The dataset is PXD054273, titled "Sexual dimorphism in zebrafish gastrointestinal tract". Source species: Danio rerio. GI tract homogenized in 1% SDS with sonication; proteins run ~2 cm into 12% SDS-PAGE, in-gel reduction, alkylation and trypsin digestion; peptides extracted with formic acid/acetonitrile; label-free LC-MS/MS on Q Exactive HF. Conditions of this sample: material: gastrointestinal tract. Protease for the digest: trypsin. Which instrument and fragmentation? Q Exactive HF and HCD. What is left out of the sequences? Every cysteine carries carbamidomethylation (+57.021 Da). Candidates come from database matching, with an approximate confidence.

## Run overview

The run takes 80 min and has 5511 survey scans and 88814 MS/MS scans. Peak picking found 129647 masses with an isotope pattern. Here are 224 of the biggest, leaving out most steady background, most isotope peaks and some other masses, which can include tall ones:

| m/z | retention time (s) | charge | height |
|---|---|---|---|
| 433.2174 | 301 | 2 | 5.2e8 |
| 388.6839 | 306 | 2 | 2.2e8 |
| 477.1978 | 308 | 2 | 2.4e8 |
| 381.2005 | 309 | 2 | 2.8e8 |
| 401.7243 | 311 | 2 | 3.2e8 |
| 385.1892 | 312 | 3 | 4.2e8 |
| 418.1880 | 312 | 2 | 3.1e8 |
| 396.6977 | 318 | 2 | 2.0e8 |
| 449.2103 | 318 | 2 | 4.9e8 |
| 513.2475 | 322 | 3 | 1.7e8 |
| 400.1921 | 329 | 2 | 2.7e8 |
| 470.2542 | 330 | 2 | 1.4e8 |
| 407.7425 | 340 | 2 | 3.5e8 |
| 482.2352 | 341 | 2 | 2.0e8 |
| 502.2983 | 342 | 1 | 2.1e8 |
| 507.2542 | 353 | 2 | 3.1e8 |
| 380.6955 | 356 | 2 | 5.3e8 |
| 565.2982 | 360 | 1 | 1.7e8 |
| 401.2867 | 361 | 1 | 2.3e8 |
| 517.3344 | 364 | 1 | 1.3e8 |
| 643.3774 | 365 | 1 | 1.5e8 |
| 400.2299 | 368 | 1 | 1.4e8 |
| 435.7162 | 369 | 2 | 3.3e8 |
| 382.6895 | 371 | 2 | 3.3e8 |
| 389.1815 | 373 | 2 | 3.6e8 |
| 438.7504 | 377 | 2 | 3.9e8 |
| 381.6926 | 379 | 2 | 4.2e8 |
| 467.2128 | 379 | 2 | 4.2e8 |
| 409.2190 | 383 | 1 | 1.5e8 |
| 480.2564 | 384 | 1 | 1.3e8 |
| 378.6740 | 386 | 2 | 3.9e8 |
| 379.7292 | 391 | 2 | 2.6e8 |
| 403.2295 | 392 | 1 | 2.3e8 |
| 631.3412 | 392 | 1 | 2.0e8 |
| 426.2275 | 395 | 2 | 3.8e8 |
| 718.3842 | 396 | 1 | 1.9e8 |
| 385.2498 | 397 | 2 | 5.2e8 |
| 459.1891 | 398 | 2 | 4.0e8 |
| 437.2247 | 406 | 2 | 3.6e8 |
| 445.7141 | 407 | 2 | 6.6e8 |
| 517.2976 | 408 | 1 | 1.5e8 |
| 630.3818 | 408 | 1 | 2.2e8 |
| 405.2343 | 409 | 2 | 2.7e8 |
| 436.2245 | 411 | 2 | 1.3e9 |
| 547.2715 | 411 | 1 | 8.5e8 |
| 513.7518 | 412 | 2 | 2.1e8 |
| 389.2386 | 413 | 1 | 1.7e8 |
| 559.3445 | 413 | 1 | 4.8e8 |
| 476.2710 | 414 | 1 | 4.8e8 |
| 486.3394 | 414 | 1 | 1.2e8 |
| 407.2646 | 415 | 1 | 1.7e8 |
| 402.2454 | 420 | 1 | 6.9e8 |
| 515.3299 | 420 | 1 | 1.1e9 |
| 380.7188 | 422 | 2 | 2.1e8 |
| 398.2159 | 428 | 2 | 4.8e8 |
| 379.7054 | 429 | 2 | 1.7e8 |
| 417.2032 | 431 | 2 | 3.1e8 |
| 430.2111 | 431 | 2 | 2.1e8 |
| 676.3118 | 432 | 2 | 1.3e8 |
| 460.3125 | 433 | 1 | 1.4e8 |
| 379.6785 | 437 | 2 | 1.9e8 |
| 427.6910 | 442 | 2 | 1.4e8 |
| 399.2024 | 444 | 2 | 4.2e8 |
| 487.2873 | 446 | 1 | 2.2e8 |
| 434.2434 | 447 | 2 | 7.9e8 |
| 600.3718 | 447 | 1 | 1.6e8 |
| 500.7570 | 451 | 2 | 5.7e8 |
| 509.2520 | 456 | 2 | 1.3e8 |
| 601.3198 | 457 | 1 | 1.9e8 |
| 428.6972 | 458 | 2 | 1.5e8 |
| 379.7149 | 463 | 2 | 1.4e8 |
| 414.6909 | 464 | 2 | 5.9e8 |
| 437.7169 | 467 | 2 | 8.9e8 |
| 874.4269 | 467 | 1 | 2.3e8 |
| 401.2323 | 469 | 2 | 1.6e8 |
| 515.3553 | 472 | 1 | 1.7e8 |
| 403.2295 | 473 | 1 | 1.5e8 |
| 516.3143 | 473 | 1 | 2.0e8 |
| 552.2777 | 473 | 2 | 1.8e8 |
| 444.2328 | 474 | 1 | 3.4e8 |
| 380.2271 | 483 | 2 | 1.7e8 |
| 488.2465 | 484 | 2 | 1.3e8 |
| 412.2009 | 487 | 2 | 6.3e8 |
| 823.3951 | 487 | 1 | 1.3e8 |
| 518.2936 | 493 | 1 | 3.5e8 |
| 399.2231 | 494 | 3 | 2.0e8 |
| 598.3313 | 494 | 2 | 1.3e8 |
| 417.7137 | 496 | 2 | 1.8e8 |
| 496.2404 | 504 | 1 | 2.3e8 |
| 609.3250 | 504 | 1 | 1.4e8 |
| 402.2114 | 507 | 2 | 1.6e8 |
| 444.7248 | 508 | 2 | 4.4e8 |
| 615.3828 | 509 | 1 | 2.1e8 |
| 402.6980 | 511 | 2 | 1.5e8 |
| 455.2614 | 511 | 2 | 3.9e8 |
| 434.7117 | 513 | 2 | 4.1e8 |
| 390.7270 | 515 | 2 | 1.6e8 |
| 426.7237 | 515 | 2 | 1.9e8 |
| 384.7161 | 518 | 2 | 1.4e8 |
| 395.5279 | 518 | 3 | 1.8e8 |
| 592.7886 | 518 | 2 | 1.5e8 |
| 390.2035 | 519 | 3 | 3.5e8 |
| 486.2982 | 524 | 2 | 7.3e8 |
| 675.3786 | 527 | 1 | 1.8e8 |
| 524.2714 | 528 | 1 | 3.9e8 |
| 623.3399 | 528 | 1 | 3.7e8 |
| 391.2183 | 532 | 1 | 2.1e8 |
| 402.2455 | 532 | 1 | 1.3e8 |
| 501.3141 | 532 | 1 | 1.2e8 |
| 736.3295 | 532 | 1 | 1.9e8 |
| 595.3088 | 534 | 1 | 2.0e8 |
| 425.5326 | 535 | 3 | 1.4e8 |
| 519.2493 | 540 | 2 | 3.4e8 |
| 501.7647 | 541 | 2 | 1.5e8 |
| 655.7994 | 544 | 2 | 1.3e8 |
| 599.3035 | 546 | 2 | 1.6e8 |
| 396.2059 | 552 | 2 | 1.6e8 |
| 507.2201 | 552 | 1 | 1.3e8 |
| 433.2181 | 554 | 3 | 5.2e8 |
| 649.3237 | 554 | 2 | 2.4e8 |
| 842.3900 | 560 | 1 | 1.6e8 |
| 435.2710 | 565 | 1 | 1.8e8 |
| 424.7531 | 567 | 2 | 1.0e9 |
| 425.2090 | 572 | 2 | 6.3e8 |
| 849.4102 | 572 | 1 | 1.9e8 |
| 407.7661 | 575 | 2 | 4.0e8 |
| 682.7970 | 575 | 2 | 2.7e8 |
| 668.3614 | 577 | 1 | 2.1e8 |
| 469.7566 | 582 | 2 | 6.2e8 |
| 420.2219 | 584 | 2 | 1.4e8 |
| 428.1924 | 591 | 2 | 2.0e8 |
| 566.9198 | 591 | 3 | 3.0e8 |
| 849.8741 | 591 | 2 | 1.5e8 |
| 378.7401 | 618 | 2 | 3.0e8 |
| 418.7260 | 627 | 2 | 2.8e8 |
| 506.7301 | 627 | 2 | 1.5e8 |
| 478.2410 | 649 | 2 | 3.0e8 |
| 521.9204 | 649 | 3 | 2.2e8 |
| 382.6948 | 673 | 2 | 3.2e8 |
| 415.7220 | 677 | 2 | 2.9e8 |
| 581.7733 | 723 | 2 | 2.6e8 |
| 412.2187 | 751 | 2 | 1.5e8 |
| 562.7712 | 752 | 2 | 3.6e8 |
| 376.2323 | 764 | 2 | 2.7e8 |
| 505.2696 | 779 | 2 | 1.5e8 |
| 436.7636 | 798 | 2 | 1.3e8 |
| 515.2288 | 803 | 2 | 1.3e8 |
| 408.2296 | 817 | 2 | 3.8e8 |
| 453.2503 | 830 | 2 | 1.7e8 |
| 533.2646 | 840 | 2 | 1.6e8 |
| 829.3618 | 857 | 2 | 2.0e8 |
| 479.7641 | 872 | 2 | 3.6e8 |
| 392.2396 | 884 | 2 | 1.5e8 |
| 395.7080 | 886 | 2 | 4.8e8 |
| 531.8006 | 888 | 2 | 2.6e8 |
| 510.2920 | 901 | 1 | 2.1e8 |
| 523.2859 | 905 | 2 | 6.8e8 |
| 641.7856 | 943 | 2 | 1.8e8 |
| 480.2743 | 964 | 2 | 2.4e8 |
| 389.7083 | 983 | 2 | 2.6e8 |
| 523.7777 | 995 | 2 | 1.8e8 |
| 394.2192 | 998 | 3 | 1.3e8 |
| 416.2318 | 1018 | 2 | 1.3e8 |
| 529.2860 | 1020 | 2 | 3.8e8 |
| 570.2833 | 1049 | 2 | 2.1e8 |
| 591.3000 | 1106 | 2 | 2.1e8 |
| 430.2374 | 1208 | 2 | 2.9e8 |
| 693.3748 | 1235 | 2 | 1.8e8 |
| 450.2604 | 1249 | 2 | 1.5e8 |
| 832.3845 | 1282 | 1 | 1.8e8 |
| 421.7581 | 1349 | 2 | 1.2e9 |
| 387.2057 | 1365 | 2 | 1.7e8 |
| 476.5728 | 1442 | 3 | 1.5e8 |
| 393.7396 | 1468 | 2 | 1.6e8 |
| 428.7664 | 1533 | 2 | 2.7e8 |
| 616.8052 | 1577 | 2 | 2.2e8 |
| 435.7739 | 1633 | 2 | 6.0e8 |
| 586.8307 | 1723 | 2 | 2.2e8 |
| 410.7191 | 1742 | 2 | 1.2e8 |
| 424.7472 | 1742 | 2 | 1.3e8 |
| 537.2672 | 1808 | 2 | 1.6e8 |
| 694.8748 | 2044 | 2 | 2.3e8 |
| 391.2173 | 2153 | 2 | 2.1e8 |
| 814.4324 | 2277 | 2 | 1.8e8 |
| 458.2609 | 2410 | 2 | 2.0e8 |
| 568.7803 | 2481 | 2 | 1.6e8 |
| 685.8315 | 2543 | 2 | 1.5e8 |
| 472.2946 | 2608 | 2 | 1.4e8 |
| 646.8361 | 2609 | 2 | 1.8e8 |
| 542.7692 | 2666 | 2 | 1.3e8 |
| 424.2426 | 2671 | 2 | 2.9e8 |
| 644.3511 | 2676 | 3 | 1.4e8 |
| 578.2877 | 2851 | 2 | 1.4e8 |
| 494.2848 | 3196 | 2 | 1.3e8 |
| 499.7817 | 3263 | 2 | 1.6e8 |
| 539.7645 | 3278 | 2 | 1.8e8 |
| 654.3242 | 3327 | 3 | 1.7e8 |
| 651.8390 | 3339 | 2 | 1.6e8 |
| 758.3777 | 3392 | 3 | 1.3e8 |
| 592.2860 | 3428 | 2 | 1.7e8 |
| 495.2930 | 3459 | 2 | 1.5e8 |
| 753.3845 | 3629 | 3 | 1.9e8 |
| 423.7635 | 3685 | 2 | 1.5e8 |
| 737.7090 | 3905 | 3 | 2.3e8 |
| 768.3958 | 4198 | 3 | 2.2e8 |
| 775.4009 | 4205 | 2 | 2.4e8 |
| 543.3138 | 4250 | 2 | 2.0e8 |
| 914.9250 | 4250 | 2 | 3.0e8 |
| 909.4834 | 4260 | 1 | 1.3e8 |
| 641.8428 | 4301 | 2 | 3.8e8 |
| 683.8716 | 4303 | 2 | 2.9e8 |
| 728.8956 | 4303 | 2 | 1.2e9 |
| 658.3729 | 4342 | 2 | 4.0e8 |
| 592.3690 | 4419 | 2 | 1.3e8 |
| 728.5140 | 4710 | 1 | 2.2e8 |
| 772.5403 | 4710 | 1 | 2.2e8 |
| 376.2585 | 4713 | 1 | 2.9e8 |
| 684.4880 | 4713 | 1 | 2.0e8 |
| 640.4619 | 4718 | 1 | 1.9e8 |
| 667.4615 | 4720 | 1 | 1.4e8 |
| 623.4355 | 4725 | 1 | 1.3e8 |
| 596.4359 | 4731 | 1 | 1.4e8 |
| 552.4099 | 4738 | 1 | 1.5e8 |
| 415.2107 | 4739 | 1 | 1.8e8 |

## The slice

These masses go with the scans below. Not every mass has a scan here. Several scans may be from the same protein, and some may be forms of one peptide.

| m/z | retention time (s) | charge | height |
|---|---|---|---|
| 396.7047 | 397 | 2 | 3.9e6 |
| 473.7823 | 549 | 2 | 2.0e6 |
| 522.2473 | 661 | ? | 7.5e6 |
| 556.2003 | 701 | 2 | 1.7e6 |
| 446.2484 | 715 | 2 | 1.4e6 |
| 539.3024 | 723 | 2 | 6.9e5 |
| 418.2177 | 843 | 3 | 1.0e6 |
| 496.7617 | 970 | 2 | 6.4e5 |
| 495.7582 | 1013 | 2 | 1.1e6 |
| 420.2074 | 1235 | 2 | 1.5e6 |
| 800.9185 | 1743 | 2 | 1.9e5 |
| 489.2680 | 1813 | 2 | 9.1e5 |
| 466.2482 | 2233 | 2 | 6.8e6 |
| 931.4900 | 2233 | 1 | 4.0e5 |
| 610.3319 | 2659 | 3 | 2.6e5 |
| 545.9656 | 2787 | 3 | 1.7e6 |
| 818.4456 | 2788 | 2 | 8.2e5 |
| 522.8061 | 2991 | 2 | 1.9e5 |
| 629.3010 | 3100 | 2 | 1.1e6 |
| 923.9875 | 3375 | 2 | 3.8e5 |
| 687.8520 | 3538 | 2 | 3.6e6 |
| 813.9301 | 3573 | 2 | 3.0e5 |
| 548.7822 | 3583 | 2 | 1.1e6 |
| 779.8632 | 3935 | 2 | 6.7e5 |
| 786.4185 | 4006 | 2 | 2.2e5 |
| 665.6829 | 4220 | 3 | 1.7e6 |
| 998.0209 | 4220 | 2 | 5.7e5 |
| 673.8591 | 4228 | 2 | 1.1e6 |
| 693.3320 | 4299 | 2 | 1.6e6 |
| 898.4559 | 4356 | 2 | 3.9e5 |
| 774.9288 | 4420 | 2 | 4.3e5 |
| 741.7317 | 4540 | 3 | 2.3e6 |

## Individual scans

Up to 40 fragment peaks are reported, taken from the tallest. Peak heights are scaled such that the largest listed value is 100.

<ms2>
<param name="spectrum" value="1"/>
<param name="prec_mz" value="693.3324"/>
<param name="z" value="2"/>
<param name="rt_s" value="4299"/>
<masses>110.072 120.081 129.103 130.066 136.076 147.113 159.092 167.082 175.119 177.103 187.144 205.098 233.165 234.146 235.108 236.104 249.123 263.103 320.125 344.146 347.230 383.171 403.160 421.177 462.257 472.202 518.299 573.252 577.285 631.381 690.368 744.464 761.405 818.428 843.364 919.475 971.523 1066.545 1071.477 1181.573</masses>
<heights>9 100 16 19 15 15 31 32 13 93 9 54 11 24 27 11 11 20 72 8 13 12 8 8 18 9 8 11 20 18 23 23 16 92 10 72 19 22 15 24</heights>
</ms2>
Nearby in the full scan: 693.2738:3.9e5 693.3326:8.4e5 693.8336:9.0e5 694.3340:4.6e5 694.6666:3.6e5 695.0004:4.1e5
Leading candidate: GFDFTGALDDISK
Match probability: 0.99
Fragment ions:
- imm. F, 120.081
- y1-H2O, 129.103
- y1, 147.113
- a2, 177.103
- b2, 205.098
- y2, 234.146
- internal FD-CO, 235.108
- internal FT, 249.123
- internal FD, 263.103
- b3, 320.125
- internal LDD, 344.146
- y3, 347.230
- y4, 462.257
- y5, 577.285
- y6, 690.368
- y7, 761.405
- y8, 818.428
- y9, 919.475
- y10, 1066.545
- y11, 1181.573

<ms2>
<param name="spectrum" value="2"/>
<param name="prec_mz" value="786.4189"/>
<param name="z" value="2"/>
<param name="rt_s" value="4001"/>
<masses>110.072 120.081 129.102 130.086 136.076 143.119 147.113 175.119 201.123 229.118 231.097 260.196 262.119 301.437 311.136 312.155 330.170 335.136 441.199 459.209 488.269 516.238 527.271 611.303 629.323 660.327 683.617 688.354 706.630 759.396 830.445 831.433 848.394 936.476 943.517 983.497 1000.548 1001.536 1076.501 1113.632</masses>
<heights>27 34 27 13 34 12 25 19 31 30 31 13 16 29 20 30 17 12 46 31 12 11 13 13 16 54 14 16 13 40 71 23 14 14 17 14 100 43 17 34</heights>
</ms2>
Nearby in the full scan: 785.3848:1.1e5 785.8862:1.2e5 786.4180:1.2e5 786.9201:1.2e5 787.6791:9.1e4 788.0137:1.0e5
Leading candidate: DLTEIGIAVGNNDIK
Match probability: 0.99
Fragment ions:
- y1-H2O, 129.102
- y1-NH3, 130.086
- y1, 147.113
- a2, 201.123
- b2, 229.118
- internal TE, 231.097
- y2, 260.196
- b3-H2O, 312.155
- b3, 330.170
- b4-H2O, 441.199
- b4, 459.209
- b6-H2O, 611.303
- b6, 629.323
- y6, 660.327
- y7, 759.396
- y8, 830.445
- y9, 943.517
- y10-NH3, 983.497
- y10, 1000.548
- y11, 1113.632

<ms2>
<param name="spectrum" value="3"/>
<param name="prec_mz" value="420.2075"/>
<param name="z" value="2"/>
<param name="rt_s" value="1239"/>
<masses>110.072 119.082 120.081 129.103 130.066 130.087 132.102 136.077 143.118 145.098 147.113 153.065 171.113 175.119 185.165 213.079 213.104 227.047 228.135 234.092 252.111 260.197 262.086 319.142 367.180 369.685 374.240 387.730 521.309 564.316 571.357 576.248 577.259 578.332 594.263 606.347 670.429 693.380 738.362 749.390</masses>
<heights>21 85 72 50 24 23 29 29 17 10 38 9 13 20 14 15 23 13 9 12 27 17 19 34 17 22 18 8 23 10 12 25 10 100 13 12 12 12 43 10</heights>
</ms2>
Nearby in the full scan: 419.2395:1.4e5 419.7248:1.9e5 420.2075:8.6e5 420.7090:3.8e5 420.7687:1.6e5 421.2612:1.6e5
Leading candidate: TCGFNLK
Match probability: 0.99
Fragment ions:
- imm. F, 120.081
- y1-H2O, 129.103
- y1-NH3, 130.087
- y1, 147.113
- internal NL, 228.135
- a2, 234.092
- y2, 260.197
- b2, 262.086
- internal GFN, 319.142
- y6^2, 369.685
- y3, 374.240
- y4, 521.309
- y5, 578.332
- y6, 738.362

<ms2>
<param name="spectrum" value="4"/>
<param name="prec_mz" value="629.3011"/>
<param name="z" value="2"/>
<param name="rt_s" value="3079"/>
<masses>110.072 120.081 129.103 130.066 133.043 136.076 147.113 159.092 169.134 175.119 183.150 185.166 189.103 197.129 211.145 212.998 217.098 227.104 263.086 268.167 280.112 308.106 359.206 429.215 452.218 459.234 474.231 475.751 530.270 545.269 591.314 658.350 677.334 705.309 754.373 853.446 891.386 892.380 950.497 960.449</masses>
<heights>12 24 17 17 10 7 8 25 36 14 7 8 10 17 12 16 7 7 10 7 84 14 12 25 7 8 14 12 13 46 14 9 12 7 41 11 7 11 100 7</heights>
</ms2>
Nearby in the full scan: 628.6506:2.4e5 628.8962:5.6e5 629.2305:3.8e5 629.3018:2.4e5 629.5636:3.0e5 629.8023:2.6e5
Leading candidate: CFPVYSEISR
Match probability: 0.99
Fragment ions:
- imm. F, 120.081
- a1, 133.043
- imm. Y, 136.076
- internal PV-CO, 169.134
- y1, 175.119
- internal PV, 197.129
- a2, 280.112
- b2, 308.106
- y8^2, 475.751
- y5, 591.314
- y6, 754.373
- y7, 853.446
- y8, 950.497

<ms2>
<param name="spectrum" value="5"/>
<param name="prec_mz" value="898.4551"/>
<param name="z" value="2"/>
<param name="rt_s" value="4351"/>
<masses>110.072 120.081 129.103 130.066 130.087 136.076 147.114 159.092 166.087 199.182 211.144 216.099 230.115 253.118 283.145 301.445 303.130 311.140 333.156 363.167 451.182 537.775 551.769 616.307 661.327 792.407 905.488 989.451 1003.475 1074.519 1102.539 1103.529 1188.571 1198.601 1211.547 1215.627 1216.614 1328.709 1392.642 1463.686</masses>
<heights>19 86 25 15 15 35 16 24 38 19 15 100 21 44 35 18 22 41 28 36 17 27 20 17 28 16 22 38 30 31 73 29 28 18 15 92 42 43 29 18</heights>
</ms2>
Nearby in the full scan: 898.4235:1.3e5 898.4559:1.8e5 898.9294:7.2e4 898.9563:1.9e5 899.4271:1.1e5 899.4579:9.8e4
Leading candidate: YFIEQGHNILLSQSF
Match probability: 0.99
Fragment ions:
- imm. H, 110.072
- imm. F, 120.081
- imm. Y, 136.076
- y1, 166.087
- internal SQ, 216.099
- y2, 253.118
- a2, 283.145
- internal SQS, 303.130
- b2, 311.140
- y3-H2O, 363.167
- y4-NH3, 451.182
- b9^2, 551.769
- b8, 989.451
- b9, 1102.539
- b10-NH3, 1198.601
- b10, 1215.627
- b11, 1328.709

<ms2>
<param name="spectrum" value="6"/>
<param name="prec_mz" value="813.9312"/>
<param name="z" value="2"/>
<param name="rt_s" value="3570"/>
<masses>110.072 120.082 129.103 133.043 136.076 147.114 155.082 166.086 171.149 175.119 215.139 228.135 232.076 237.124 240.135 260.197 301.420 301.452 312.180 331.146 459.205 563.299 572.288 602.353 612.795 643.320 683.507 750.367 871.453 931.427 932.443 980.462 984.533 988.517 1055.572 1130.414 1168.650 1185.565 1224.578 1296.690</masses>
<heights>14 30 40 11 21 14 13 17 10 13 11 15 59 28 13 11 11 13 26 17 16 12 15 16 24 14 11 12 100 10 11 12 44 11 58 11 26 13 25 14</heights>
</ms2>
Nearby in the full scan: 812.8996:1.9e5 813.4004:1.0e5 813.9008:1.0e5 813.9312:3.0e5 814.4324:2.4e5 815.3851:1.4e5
Leading candidate: ACVQLALGPDNEVLK
Match probability: 0.99
Fragment ions:
- y1-H2O, 129.103
- imm. C(cam), 133.043
- y1, 147.114
- internal GP, 155.082
- internal VQ, 228.135
- b2, 232.076
- y2, 260.197
- b3, 331.146
- b4, 459.205
- b5, 572.288
- y5, 602.353
- b6, 643.320
- y8, 871.453
- y9, 984.533
- y10, 1055.572
- y11, 1168.650
- y12, 1296.690

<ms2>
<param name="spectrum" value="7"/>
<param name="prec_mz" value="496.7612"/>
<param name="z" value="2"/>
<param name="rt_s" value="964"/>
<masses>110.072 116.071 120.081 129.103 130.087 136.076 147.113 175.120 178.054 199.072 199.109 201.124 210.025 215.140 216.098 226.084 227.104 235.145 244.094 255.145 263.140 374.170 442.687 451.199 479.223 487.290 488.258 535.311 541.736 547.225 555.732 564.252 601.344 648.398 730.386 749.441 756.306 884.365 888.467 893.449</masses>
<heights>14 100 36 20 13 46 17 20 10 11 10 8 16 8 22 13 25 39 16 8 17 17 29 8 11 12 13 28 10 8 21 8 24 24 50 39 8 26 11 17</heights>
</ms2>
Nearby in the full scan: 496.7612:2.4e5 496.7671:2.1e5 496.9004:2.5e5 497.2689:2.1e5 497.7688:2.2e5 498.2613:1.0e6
Leading candidate: VYELQANR
Match probability: 0.99
Fragment ions:
- imm. Y, 136.076
- y1, 175.120
- a2, 235.145
- b2, 263.140
- b3-H2O, 374.170
- y4, 488.258
- y5, 601.344
- y6, 730.386
- y7, 893.449

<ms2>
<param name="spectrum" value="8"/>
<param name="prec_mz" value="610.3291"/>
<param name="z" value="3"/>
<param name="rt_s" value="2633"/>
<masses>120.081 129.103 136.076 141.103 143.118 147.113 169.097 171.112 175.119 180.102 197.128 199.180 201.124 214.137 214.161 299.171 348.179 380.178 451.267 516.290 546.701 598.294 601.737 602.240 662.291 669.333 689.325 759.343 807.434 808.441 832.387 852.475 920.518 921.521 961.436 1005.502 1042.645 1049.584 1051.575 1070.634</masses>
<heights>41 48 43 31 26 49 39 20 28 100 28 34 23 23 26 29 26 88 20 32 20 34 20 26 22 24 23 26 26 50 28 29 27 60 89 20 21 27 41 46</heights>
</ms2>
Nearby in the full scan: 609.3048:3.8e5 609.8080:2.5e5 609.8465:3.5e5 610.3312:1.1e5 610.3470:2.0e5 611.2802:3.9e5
Leading candidate: ILIRPIYSNPPM(ox)N(deam)GAR
Match probability: 0.30
Fragment ions:
- imm. Y, 136.076
- y1, 175.119
- a2, 199.180
- y7-CH4SO^2, 348.179
- y7^2, 380.178
- y6-CH4SO, 598.294
- y6, 662.291
- y7, 759.343
- a9, 1042.645
- b9, 1070.634

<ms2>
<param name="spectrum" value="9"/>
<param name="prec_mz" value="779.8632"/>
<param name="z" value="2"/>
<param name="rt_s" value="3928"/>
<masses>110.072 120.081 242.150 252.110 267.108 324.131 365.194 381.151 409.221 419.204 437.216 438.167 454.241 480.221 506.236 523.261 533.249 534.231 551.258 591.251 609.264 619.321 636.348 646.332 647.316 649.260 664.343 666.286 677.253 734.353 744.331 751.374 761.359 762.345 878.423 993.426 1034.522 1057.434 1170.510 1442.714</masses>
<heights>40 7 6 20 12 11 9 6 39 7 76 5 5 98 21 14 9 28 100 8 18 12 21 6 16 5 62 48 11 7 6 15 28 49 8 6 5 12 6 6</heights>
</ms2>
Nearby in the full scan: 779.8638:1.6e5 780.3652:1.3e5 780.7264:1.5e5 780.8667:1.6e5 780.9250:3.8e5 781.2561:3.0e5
Leading candidate: LAGFLDM(ox)SEQEFR
Match probability: 0.90
Fragment ions:
- imm. F, 120.081
- b3, 242.150
- y8-CH4SO, 993.426
- y8, 1057.434
- y9, 1170.510

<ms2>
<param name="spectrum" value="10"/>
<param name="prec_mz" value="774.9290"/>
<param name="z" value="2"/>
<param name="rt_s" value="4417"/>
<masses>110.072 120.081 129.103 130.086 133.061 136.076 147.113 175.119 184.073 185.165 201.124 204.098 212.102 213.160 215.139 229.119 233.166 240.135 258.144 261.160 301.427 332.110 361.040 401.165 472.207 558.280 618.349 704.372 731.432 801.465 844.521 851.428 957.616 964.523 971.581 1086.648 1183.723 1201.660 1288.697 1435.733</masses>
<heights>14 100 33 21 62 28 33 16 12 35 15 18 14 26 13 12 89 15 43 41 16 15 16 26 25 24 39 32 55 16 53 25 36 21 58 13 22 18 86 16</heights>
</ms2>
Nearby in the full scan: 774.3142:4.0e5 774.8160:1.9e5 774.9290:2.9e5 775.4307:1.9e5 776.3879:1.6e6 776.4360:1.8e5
Leading candidate: LFSDELLLTQLEK
Match probability: 0.99
Fragment ions:
- imm. F, 120.081
- y1-H2O, 129.103
- y1-NH3, 130.086
- y1, 147.113
- internal LT, 215.139
- a2, 233.166
- y2-H2O, 258.144
- b2, 261.160
- internal SDE, 332.110
- y5, 618.349
- y6, 731.432
- y7, 844.521
- y8, 957.616
- y9, 1086.648
- y10, 1201.660
- y11, 1288.697

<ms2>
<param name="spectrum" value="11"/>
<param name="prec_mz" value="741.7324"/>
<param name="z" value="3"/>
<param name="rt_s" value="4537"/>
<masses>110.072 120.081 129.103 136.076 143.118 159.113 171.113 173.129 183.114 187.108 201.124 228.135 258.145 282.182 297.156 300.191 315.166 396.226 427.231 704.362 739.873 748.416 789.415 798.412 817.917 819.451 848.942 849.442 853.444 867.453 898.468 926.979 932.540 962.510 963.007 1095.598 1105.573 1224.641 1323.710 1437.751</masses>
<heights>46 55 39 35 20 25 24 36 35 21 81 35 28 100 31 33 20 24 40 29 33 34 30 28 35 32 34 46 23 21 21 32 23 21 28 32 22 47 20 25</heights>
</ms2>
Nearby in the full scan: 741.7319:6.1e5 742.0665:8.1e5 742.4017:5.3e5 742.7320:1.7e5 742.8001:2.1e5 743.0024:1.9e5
Leading candidate: ISVAGVTSANVEYLAHAIHAVT
Match probability: 0.99
Fragment ions:
- imm. H, 110.072
- imm. Y, 136.076
- internal VA-CO, 143.118
- internal SV-CO, 159.113
- internal VA, 171.113
- a2, 173.129
- b2-H2O, 183.114
- internal SV, 187.108
- b2, 201.124
- internal VAG, 228.135
- internal SVA, 258.145
- b3-H2O, 282.182
- b3, 300.191
- internal SVAG, 315.166
- y4, 427.231
- y7, 748.416
- y15-H2O^2, 789.415
- y15^2, 798.412
- y8, 819.451
- y16^2, 848.942
- y16^2+i, 849.442
- y17^2, 898.468
- y18^2, 926.979
- y9, 932.540
- y19^2, 962.510
- y19^2+i, 963.007
- y10, 1095.598
- y11, 1224.641
- y12, 1323.710
- y13, 1437.751

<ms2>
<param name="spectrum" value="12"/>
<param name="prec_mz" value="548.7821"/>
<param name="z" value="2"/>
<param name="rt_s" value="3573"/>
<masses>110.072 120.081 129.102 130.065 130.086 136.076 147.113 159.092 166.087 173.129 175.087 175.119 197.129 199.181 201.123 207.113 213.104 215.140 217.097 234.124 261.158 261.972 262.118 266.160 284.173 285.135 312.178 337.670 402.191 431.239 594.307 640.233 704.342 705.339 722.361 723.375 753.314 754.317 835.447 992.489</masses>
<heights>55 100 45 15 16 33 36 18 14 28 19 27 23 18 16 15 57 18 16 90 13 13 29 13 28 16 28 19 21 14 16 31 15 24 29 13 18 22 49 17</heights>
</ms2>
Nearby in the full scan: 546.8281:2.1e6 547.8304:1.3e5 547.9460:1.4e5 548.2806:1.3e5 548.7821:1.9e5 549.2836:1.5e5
Leading candidate: NFLQYFHK
Match probability: 0.99
Fragment ions:
- imm. H, 110.072
- imm. F, 120.081
- y1-H2O, 129.102
- y1-NH3, 130.086
- imm. Y, 136.076
- y1, 147.113
- a2, 234.124
- internal FL, 261.158
- b2, 262.118
- y2-H2O, 266.160
- y2, 284.173
- internal FH, 285.135
- y3, 431.239
- y4, 594.307
- y5-NH3, 705.339
- y5, 722.361
- y6, 835.447

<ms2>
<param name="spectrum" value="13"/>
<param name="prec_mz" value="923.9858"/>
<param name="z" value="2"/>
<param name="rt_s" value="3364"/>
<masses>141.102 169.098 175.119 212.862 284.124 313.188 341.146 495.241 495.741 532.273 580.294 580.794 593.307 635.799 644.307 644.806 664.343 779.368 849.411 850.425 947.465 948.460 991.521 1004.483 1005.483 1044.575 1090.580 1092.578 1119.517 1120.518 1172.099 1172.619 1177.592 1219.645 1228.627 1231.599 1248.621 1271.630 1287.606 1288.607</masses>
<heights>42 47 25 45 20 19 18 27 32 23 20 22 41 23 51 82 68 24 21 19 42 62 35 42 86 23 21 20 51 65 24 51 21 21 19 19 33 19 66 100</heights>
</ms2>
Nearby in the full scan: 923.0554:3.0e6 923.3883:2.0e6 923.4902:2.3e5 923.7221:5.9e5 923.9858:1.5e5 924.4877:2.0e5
Leading candidate: VFAEEVQQQAQLSTIR
Match probability: 0.60
Fragment ions:
- y1, 175.119
- y9, 1044.575
- y10, 1172.619

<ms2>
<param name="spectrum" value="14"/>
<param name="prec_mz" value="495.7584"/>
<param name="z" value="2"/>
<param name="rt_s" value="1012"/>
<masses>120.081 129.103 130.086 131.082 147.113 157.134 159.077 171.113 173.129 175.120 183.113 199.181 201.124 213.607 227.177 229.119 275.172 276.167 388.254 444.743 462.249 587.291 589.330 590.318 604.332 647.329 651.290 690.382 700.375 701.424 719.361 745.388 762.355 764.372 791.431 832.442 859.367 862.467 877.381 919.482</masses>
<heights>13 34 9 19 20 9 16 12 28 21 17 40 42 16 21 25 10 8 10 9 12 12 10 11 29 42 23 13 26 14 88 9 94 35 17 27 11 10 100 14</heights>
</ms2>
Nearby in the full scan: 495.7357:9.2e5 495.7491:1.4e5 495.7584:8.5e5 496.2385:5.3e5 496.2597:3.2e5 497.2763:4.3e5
Leading candidate: ASIDSELQK
Match probability: 0.99
Fragment ions:
- y1-H2O, 129.103
- y1-NH3, 130.086
- a2, 131.082
- y1, 147.113
- b2, 159.077
- y2, 275.172
- y3, 388.254
- y5, 604.332
- y6, 719.361
- y7, 832.442
- y8, 919.482

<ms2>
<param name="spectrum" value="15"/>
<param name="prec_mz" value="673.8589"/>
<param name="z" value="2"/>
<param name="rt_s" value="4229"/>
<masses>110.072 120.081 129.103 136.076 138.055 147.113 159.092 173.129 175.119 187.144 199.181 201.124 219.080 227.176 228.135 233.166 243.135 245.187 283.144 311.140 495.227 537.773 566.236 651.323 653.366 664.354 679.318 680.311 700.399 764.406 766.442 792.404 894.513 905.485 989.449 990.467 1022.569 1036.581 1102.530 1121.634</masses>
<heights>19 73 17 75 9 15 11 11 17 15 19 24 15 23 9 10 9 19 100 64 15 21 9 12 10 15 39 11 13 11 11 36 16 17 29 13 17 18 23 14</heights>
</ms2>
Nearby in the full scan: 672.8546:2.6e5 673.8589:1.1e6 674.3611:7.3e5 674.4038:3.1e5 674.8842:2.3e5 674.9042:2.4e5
Leading candidate: YFIEQGHNILL
Match probability: 0.35
Fragment ions:
- imm. H, 110.072
- imm. F, 120.081
- imm. Y, 136.076
- y2-H2O, 227.176
- internal NI, 228.135
- internal IE, 243.135
- y2, 245.187
- a2, 283.144
- b2, 311.140
- b8^2, 495.227
- y8-H2O, 905.485
- b8, 989.449
- y9, 1036.581
- b9, 1102.530

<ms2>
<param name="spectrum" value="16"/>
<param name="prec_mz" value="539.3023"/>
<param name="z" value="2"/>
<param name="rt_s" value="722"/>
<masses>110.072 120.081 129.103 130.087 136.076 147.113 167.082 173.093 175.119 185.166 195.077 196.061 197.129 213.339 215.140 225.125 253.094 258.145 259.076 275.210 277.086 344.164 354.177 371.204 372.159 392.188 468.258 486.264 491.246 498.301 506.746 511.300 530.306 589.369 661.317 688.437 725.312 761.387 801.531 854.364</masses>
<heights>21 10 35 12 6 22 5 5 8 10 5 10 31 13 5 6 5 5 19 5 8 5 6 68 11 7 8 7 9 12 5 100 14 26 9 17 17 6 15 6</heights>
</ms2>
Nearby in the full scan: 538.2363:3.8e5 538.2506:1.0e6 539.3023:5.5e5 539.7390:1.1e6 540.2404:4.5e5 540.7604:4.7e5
Leading candidate: EM(ox)LVSNLKK
Match probability: 0.99
Fragment ions:
- y1-H2O, 129.103
- y1-NH3, 130.087
- y1, 147.113
- b2-H2O, 259.076
- y2, 275.210
- b2, 277.086
- b3-H2O, 372.159
- y5, 589.369
- y6, 688.437

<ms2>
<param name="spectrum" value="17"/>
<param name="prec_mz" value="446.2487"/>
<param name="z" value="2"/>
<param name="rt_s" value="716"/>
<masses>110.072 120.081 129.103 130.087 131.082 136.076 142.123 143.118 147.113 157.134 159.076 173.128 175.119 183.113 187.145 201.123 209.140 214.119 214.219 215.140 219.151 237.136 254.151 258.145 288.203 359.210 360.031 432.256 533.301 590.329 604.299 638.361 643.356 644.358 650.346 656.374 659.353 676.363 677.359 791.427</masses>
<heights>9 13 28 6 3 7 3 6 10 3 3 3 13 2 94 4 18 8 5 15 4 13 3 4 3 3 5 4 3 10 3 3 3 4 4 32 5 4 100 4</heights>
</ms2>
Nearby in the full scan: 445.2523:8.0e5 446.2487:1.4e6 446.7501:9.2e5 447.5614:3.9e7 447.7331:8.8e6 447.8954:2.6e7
Leading candidate: TISGTGSLR
Match probability: 0.99
Fragment ions:
- internal GT-CO, 131.082
- internal GT, 159.076
- internal IS-CO, 173.128
- y1, 175.119
- internal IS-H2O, 183.113
- a2, 187.145
- internal IS, 201.123
- b2, 215.140
- y5-H2O^2, 258.145
- y2, 288.203
- y4, 432.256
- y5, 533.301
- y6, 590.329
- b7, 604.299
- y7-H2O, 659.353
- y7, 677.359

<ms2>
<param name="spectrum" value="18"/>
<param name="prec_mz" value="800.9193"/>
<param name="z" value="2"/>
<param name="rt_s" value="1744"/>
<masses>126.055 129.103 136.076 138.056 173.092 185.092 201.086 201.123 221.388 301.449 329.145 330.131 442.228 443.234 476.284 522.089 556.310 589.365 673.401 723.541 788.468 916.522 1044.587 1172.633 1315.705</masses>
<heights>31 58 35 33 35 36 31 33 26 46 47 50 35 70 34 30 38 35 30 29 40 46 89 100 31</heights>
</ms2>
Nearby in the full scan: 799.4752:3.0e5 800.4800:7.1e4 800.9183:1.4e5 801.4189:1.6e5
Leading candidate: AEEVQQQAQLSTIR
Match probability: 0.99
Fragment ions:
- a2, 173.092
- b2, 201.086
- internal LS, 201.123
- b3, 330.131
- y4, 476.284
- y5, 589.365
- y7, 788.468
- y8, 916.522
- y9, 1044.587
- y10, 1172.633

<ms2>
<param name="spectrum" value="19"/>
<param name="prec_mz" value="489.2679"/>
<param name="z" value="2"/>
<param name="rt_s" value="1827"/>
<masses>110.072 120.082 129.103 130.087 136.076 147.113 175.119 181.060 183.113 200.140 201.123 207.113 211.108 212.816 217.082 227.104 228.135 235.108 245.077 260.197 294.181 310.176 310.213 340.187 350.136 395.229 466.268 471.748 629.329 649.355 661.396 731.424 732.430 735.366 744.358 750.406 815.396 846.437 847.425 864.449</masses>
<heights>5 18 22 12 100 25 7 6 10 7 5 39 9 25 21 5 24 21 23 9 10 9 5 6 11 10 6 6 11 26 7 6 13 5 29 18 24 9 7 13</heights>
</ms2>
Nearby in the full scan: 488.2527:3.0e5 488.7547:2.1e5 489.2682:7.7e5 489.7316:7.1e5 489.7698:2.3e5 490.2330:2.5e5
Leading candidate: LNTPELYK
Match probability: 0.99
Fragment ions:
- y1-H2O, 129.103
- y1-NH3, 130.087
- imm. Y, 136.076
- y1, 147.113
- a2, 200.140
- b2-NH3, 211.108
- internal PE, 227.104
- b2, 228.135
- y2, 310.176
- internal PEL, 340.187
- y5, 649.355
- y6, 750.406
- y7-H2O, 846.437
- y7-NH3, 847.425
- y7, 864.449

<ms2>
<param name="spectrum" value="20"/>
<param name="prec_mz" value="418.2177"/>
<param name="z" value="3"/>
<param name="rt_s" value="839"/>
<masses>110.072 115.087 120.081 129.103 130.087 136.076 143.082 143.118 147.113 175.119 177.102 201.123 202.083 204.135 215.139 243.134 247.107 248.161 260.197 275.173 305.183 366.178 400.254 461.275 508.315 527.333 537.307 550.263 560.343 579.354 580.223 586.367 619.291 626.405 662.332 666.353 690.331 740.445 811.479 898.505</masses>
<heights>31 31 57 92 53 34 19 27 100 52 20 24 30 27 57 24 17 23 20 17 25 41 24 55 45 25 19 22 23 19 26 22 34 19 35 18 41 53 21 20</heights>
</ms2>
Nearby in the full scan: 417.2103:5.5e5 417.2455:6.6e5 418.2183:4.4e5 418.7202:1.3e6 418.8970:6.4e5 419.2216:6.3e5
Leading candidate: M(ox)REM(ox)LVSNLK
Match probability: 0.99
Fragment ions:
- y1-H2O, 129.103
- y1-NH3, 130.087
- y1, 147.113
- y2, 260.197
- y4, 461.275
- y5, 560.343
- b4, 580.223

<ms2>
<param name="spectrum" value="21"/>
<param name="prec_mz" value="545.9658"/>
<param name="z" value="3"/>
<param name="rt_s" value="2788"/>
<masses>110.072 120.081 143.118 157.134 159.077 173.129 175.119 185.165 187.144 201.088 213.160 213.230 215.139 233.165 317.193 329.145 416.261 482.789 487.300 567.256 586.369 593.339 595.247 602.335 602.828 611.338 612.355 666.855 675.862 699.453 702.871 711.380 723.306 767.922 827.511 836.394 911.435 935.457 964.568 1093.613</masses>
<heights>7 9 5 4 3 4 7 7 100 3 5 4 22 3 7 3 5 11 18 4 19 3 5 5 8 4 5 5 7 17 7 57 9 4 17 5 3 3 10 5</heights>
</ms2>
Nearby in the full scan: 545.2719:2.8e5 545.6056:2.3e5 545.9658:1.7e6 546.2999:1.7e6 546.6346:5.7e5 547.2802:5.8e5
Leading candidate: TLAEQEHQIVAVAAR
Match probability: 0.99
Fragment ions:
- imm. H, 110.072
- y1, 175.119
- internal IV-CO, 185.165
- a2, 187.144
- internal AE, 201.088
- internal IV, 213.160
- b2, 215.139
- y3, 317.193
- internal AEQ, 329.145
- y4, 416.261
- y9^2, 482.789
- y5, 487.300
- y6, 586.369
- y11-H2O^2, 602.335
- y11-NH3^2, 602.828
- y11^2, 611.338
- y12-H2O^2, 666.855
- y12^2, 675.862
- y7, 699.453
- y13-NH3^2, 702.871
- y13^2, 711.380
- y14^2, 767.922
- y8, 827.511
- y9, 964.568
- y10, 1093.613

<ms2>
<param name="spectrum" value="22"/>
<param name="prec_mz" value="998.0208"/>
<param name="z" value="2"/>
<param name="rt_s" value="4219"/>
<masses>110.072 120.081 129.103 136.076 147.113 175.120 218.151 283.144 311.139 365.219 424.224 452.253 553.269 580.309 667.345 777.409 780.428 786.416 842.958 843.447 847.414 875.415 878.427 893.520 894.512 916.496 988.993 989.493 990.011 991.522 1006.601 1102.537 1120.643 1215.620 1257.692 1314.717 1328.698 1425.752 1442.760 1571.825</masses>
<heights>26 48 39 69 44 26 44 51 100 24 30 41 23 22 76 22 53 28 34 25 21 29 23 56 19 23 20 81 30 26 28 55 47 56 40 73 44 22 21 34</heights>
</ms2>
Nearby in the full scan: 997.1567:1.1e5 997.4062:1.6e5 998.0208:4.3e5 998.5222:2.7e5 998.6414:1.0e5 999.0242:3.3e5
Compared with scan 5, this peptide measures about 199.13 Da heavier. Shared peaks include that scan's b2, b9, b10 and b11. Shifted by that mass: that scan's y1 to 365.219 (y3 here), y2 to 452.253 (y4 here).
Leading candidate: YFIEQGHNILLSQSFAK
Match probability: 0.99
Fragment ions:
- imm. H, 110.072
- imm. F, 120.081
- y1-H2O, 129.103
- imm. Y, 136.076
- y1, 147.113
- y2, 218.151
- a2, 283.144
- b2, 311.139
- y3, 365.219
- b3, 424.224
- y4, 452.253
- b4, 553.269
- y5, 580.309
- y6, 667.345
- y14-H2O^2, 777.409
- y7, 780.428
- y14^2, 786.416
- y15^2, 842.958
- a7, 847.414
- b7, 875.415
- y8, 893.520
- y16^2, 916.496
- y9, 1006.601
- b9, 1102.537
- y10, 1120.643
- b10, 1215.620
- y11, 1257.692
- y12, 1314.717
- b11, 1328.698
- y13-NH3, 1425.752
- y14, 1571.825

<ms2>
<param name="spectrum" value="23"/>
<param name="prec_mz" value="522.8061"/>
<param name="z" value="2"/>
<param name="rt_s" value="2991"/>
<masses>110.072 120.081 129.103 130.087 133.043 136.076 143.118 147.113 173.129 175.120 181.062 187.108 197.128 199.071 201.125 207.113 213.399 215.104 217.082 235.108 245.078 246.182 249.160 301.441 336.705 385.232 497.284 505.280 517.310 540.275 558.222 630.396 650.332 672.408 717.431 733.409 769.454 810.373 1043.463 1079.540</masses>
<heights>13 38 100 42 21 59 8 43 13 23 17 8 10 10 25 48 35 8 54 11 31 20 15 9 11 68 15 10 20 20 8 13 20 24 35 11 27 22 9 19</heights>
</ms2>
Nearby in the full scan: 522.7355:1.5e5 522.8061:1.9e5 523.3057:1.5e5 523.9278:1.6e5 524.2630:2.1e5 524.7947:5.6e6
Leading candidate: VDLSIIQTR
Match probability: 0.90
Fragment ions:
- y1, 175.120
- a2, 187.108
- b2, 215.104
- y4, 517.310
- y5, 630.396
- y6, 717.431
- b7, 769.454

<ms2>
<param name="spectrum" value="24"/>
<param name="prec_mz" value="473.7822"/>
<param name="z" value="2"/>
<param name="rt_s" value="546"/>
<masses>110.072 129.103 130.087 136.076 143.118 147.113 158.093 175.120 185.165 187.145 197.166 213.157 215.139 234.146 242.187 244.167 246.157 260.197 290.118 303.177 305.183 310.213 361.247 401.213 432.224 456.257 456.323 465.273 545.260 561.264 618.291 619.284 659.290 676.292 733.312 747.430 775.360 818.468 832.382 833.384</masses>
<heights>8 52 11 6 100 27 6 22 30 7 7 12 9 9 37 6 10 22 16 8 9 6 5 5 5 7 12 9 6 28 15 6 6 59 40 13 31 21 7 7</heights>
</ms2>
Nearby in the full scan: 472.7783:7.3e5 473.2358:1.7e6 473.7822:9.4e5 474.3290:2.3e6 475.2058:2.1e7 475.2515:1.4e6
Leading candidate: KAESLIASK
Match probability: 0.90
Fragment ions:
- y1-H2O, 129.103
- y1-NH3, 130.087
- y1, 147.113
- y2, 234.146
- y3, 305.183
- precursor-NH3^2, 465.273
- y7, 747.430
- y8, 818.468

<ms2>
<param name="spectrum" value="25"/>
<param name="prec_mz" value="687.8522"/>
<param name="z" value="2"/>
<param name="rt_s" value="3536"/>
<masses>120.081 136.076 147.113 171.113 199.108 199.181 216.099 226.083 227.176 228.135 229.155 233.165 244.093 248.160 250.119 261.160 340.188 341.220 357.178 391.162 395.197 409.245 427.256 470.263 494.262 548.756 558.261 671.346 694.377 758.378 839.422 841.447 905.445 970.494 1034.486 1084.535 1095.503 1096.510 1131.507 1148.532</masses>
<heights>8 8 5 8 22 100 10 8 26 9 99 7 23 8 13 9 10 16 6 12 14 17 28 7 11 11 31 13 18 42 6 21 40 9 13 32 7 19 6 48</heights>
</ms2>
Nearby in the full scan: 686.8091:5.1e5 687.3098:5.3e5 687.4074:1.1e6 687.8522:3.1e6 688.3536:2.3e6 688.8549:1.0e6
Leading candidate: LINEFSIYM(ox)TK
Match probability: 0.99
Fragment ions:
- imm. F, 120.081
- imm. Y, 136.076
- y1, 147.113
- a2, 199.181
- internal NE-CO, 216.099
- internal NE-H2O, 226.083
- b2, 227.176
- internal IN, 228.135
- internal NE, 244.093
- y2, 248.160
- b3, 341.220
- internal INE, 357.178
- internal NEF, 391.162
- y3, 395.197
- b4, 470.263
- y4-CH4SO, 494.262
- y4, 558.261
- y5, 671.346
- y6-CH4SO, 694.377
- y6, 758.378
- y7-CH4SO, 841.447
- y7, 905.445
- y8-CH4SO, 970.494
- y8, 1034.486
- y9-CH4SO, 1084.535
- y9-NH3, 1131.507
- y9, 1148.532

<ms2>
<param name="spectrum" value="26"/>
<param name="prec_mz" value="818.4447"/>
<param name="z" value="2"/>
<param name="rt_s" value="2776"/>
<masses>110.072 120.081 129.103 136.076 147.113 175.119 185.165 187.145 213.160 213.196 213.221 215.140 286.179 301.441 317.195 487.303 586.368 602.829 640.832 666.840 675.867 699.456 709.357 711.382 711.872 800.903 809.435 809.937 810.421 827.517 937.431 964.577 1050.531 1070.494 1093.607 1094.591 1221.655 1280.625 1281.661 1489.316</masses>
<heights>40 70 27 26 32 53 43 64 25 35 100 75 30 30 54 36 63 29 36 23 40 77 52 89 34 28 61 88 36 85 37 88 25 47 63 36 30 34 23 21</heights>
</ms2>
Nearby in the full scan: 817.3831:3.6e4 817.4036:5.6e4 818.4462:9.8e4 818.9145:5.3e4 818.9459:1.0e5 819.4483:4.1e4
Same neutral mass as scan 21, in a different charge state and at about the same time. The peaks in common include that scan's y5, y6, y7, y8, y9, y10, y12^2 and y13^2.
Leading candidate: TLAEQEHQIVAVAAR
Match probability: 0.99
Fragment ions:
- imm. H, 110.072
- y1, 175.119
- internal IV-CO, 185.165
- a2, 187.145
- internal IV, 213.160
- b2, 215.140
- b3, 286.179
- y3, 317.195
- y5, 487.303
- y6, 586.368
- y11-NH3^2, 602.829
- y12^2, 675.867
- y7, 699.456
- y13^2, 711.382
- precursor-H2O^2, 809.435
- precursor-NH3^2, 809.937
- y8, 827.517
- b8, 937.431
- y9, 964.577
- b9, 1050.531
- y10, 1093.607
- y11, 1221.655

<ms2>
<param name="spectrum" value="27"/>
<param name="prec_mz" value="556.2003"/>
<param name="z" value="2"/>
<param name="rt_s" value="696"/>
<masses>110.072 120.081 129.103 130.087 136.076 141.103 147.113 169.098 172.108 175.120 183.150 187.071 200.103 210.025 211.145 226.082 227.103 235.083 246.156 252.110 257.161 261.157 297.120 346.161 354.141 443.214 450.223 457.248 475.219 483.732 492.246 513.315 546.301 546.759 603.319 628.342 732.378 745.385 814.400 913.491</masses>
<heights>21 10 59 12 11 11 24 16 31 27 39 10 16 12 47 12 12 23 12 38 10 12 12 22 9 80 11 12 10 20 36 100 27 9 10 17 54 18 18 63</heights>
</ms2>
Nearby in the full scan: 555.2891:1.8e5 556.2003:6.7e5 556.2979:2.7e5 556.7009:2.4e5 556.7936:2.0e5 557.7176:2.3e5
Leading candidate: unidentified

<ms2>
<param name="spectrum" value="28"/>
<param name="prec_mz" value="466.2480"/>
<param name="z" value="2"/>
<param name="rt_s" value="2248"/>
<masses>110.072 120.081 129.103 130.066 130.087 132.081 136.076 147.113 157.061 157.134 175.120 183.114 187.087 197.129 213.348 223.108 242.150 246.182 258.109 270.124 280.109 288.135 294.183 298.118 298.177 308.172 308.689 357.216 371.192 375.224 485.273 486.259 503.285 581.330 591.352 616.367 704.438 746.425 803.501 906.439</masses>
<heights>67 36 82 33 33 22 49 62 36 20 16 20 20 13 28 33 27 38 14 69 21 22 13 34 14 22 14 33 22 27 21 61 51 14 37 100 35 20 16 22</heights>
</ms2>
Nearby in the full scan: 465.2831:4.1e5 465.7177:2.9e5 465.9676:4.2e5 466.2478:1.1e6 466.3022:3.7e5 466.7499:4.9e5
Leading candidate: EWLQEVK
Match probability: 0.99
Fragment ions:
- y1-H2O, 129.103
- y1-NH3, 130.087
- y1, 147.113
- y2, 246.182
- a2, 288.135
- b2-H2O, 298.118
- y5^2, 308.689
- y3-H2O, 357.216
- internal LQE, 371.192
- y3, 375.224
- y4-H2O, 485.273
- y4-NH3, 486.259
- y4, 503.285
- y5, 616.367

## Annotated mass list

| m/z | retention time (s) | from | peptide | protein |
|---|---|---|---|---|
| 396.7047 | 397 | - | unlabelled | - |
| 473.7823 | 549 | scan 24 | KAESLIASK | a variant or close relative of got2a |
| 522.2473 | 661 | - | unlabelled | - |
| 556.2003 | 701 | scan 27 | unlabelled | - |
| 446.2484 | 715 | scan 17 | TISGTGSLR | got2a |
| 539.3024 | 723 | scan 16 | EM(ox)LVSNLKK | got2a |
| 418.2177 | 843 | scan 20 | M(ox)REM(ox)LVSNLK | got2a |
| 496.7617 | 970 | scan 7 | VYELQANR | eif3l |
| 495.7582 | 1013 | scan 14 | ASIDSELQK | kif5ba |
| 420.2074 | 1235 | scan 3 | TCGFNLK | got2a |
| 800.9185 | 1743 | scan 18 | AEEVQQQAQLSTIR | eif3l |
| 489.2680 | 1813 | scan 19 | LNTPELYK | got2a |
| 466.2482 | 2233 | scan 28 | EWLQEVK | got2a |
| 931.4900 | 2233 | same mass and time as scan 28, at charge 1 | EWLQEVK | got2a |
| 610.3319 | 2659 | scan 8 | ILIRPIYSNPPM(ox)N(deam)GAR (only a guess) | got2a, if the peptide is right |
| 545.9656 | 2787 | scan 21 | TLAEQEHQIVAVAAR | dhdh.1 |
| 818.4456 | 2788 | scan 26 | TLAEQEHQIVAVAAR | dhdh.1 |
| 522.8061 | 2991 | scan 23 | VDLSIIQTR | eif4g3b |
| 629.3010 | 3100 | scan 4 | CFPVYSEISR | dhdh.1 |
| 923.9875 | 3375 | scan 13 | VFAEEVQQQAQLSTIR (uncertain) | eif3l, if the peptide is right |
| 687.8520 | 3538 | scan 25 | LINEFSIYM(ox)TK | got2a |
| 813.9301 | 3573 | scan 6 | ACVQLALGPDNEVLK | got2a |
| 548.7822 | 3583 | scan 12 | NFLQYFHK | eif3l |
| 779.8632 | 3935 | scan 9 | LAGFLDM(ox)SEQEFR | eif3l |
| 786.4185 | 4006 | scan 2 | DLTEIGIAVGNNDIK | kif5ba |
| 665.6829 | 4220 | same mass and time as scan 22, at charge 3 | YFIEQGHNILLSQSFAK | got2a |
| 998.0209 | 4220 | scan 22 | YFIEQGHNILLSQSFAK | got2a |
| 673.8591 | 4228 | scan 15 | YFIEQGHNILL (only a guess) | got2a, if the peptide is right |
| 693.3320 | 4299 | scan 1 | GFDFTGALDDISK | a variant or close relative of got2a |
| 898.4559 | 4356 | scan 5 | YFIEQGHNILLSQSF | got2a |
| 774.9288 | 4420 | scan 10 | LFSDELLLTQLEK | xpo5 |
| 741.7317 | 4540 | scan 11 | ISVAGVTSANVEYLAHAIHAVT | got2a |

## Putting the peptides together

- Scans 1, 3, 5, 6, 11, 16, 17, 19, 20, 22, 24, 25 and 28: 13 peptides of Aspartate aminotransferase, mitochondrial (got2a, Q7SYK7) or of its close relatives. Scans 8 and 15 may belong here too.
- Scans 2 and 14: 2 peptides of Kinesin-like protein (kif5ba, A0A8M2BJ79). These scans cover residues 536-544 and 566-580 of its 969 residues.
- Scans 4, 21 and 26: 2 peptides of Trans-1,2-dihydrobenzene-1,2-diol dehydrogenase (dhdh.1, Q7T379). These scans cover residues 23-37 and 128-137 of its 334 residues.
- Scans 7, 9, 12 and 18: 4 peptides of Eukaryotic translation initiation factor 3 subunit L (eif3l, Q7T2A5). These scans cover residues 53-60, 70-77, 447-460 and 474-486 of its 576 residues. Scan 13 may belong here too.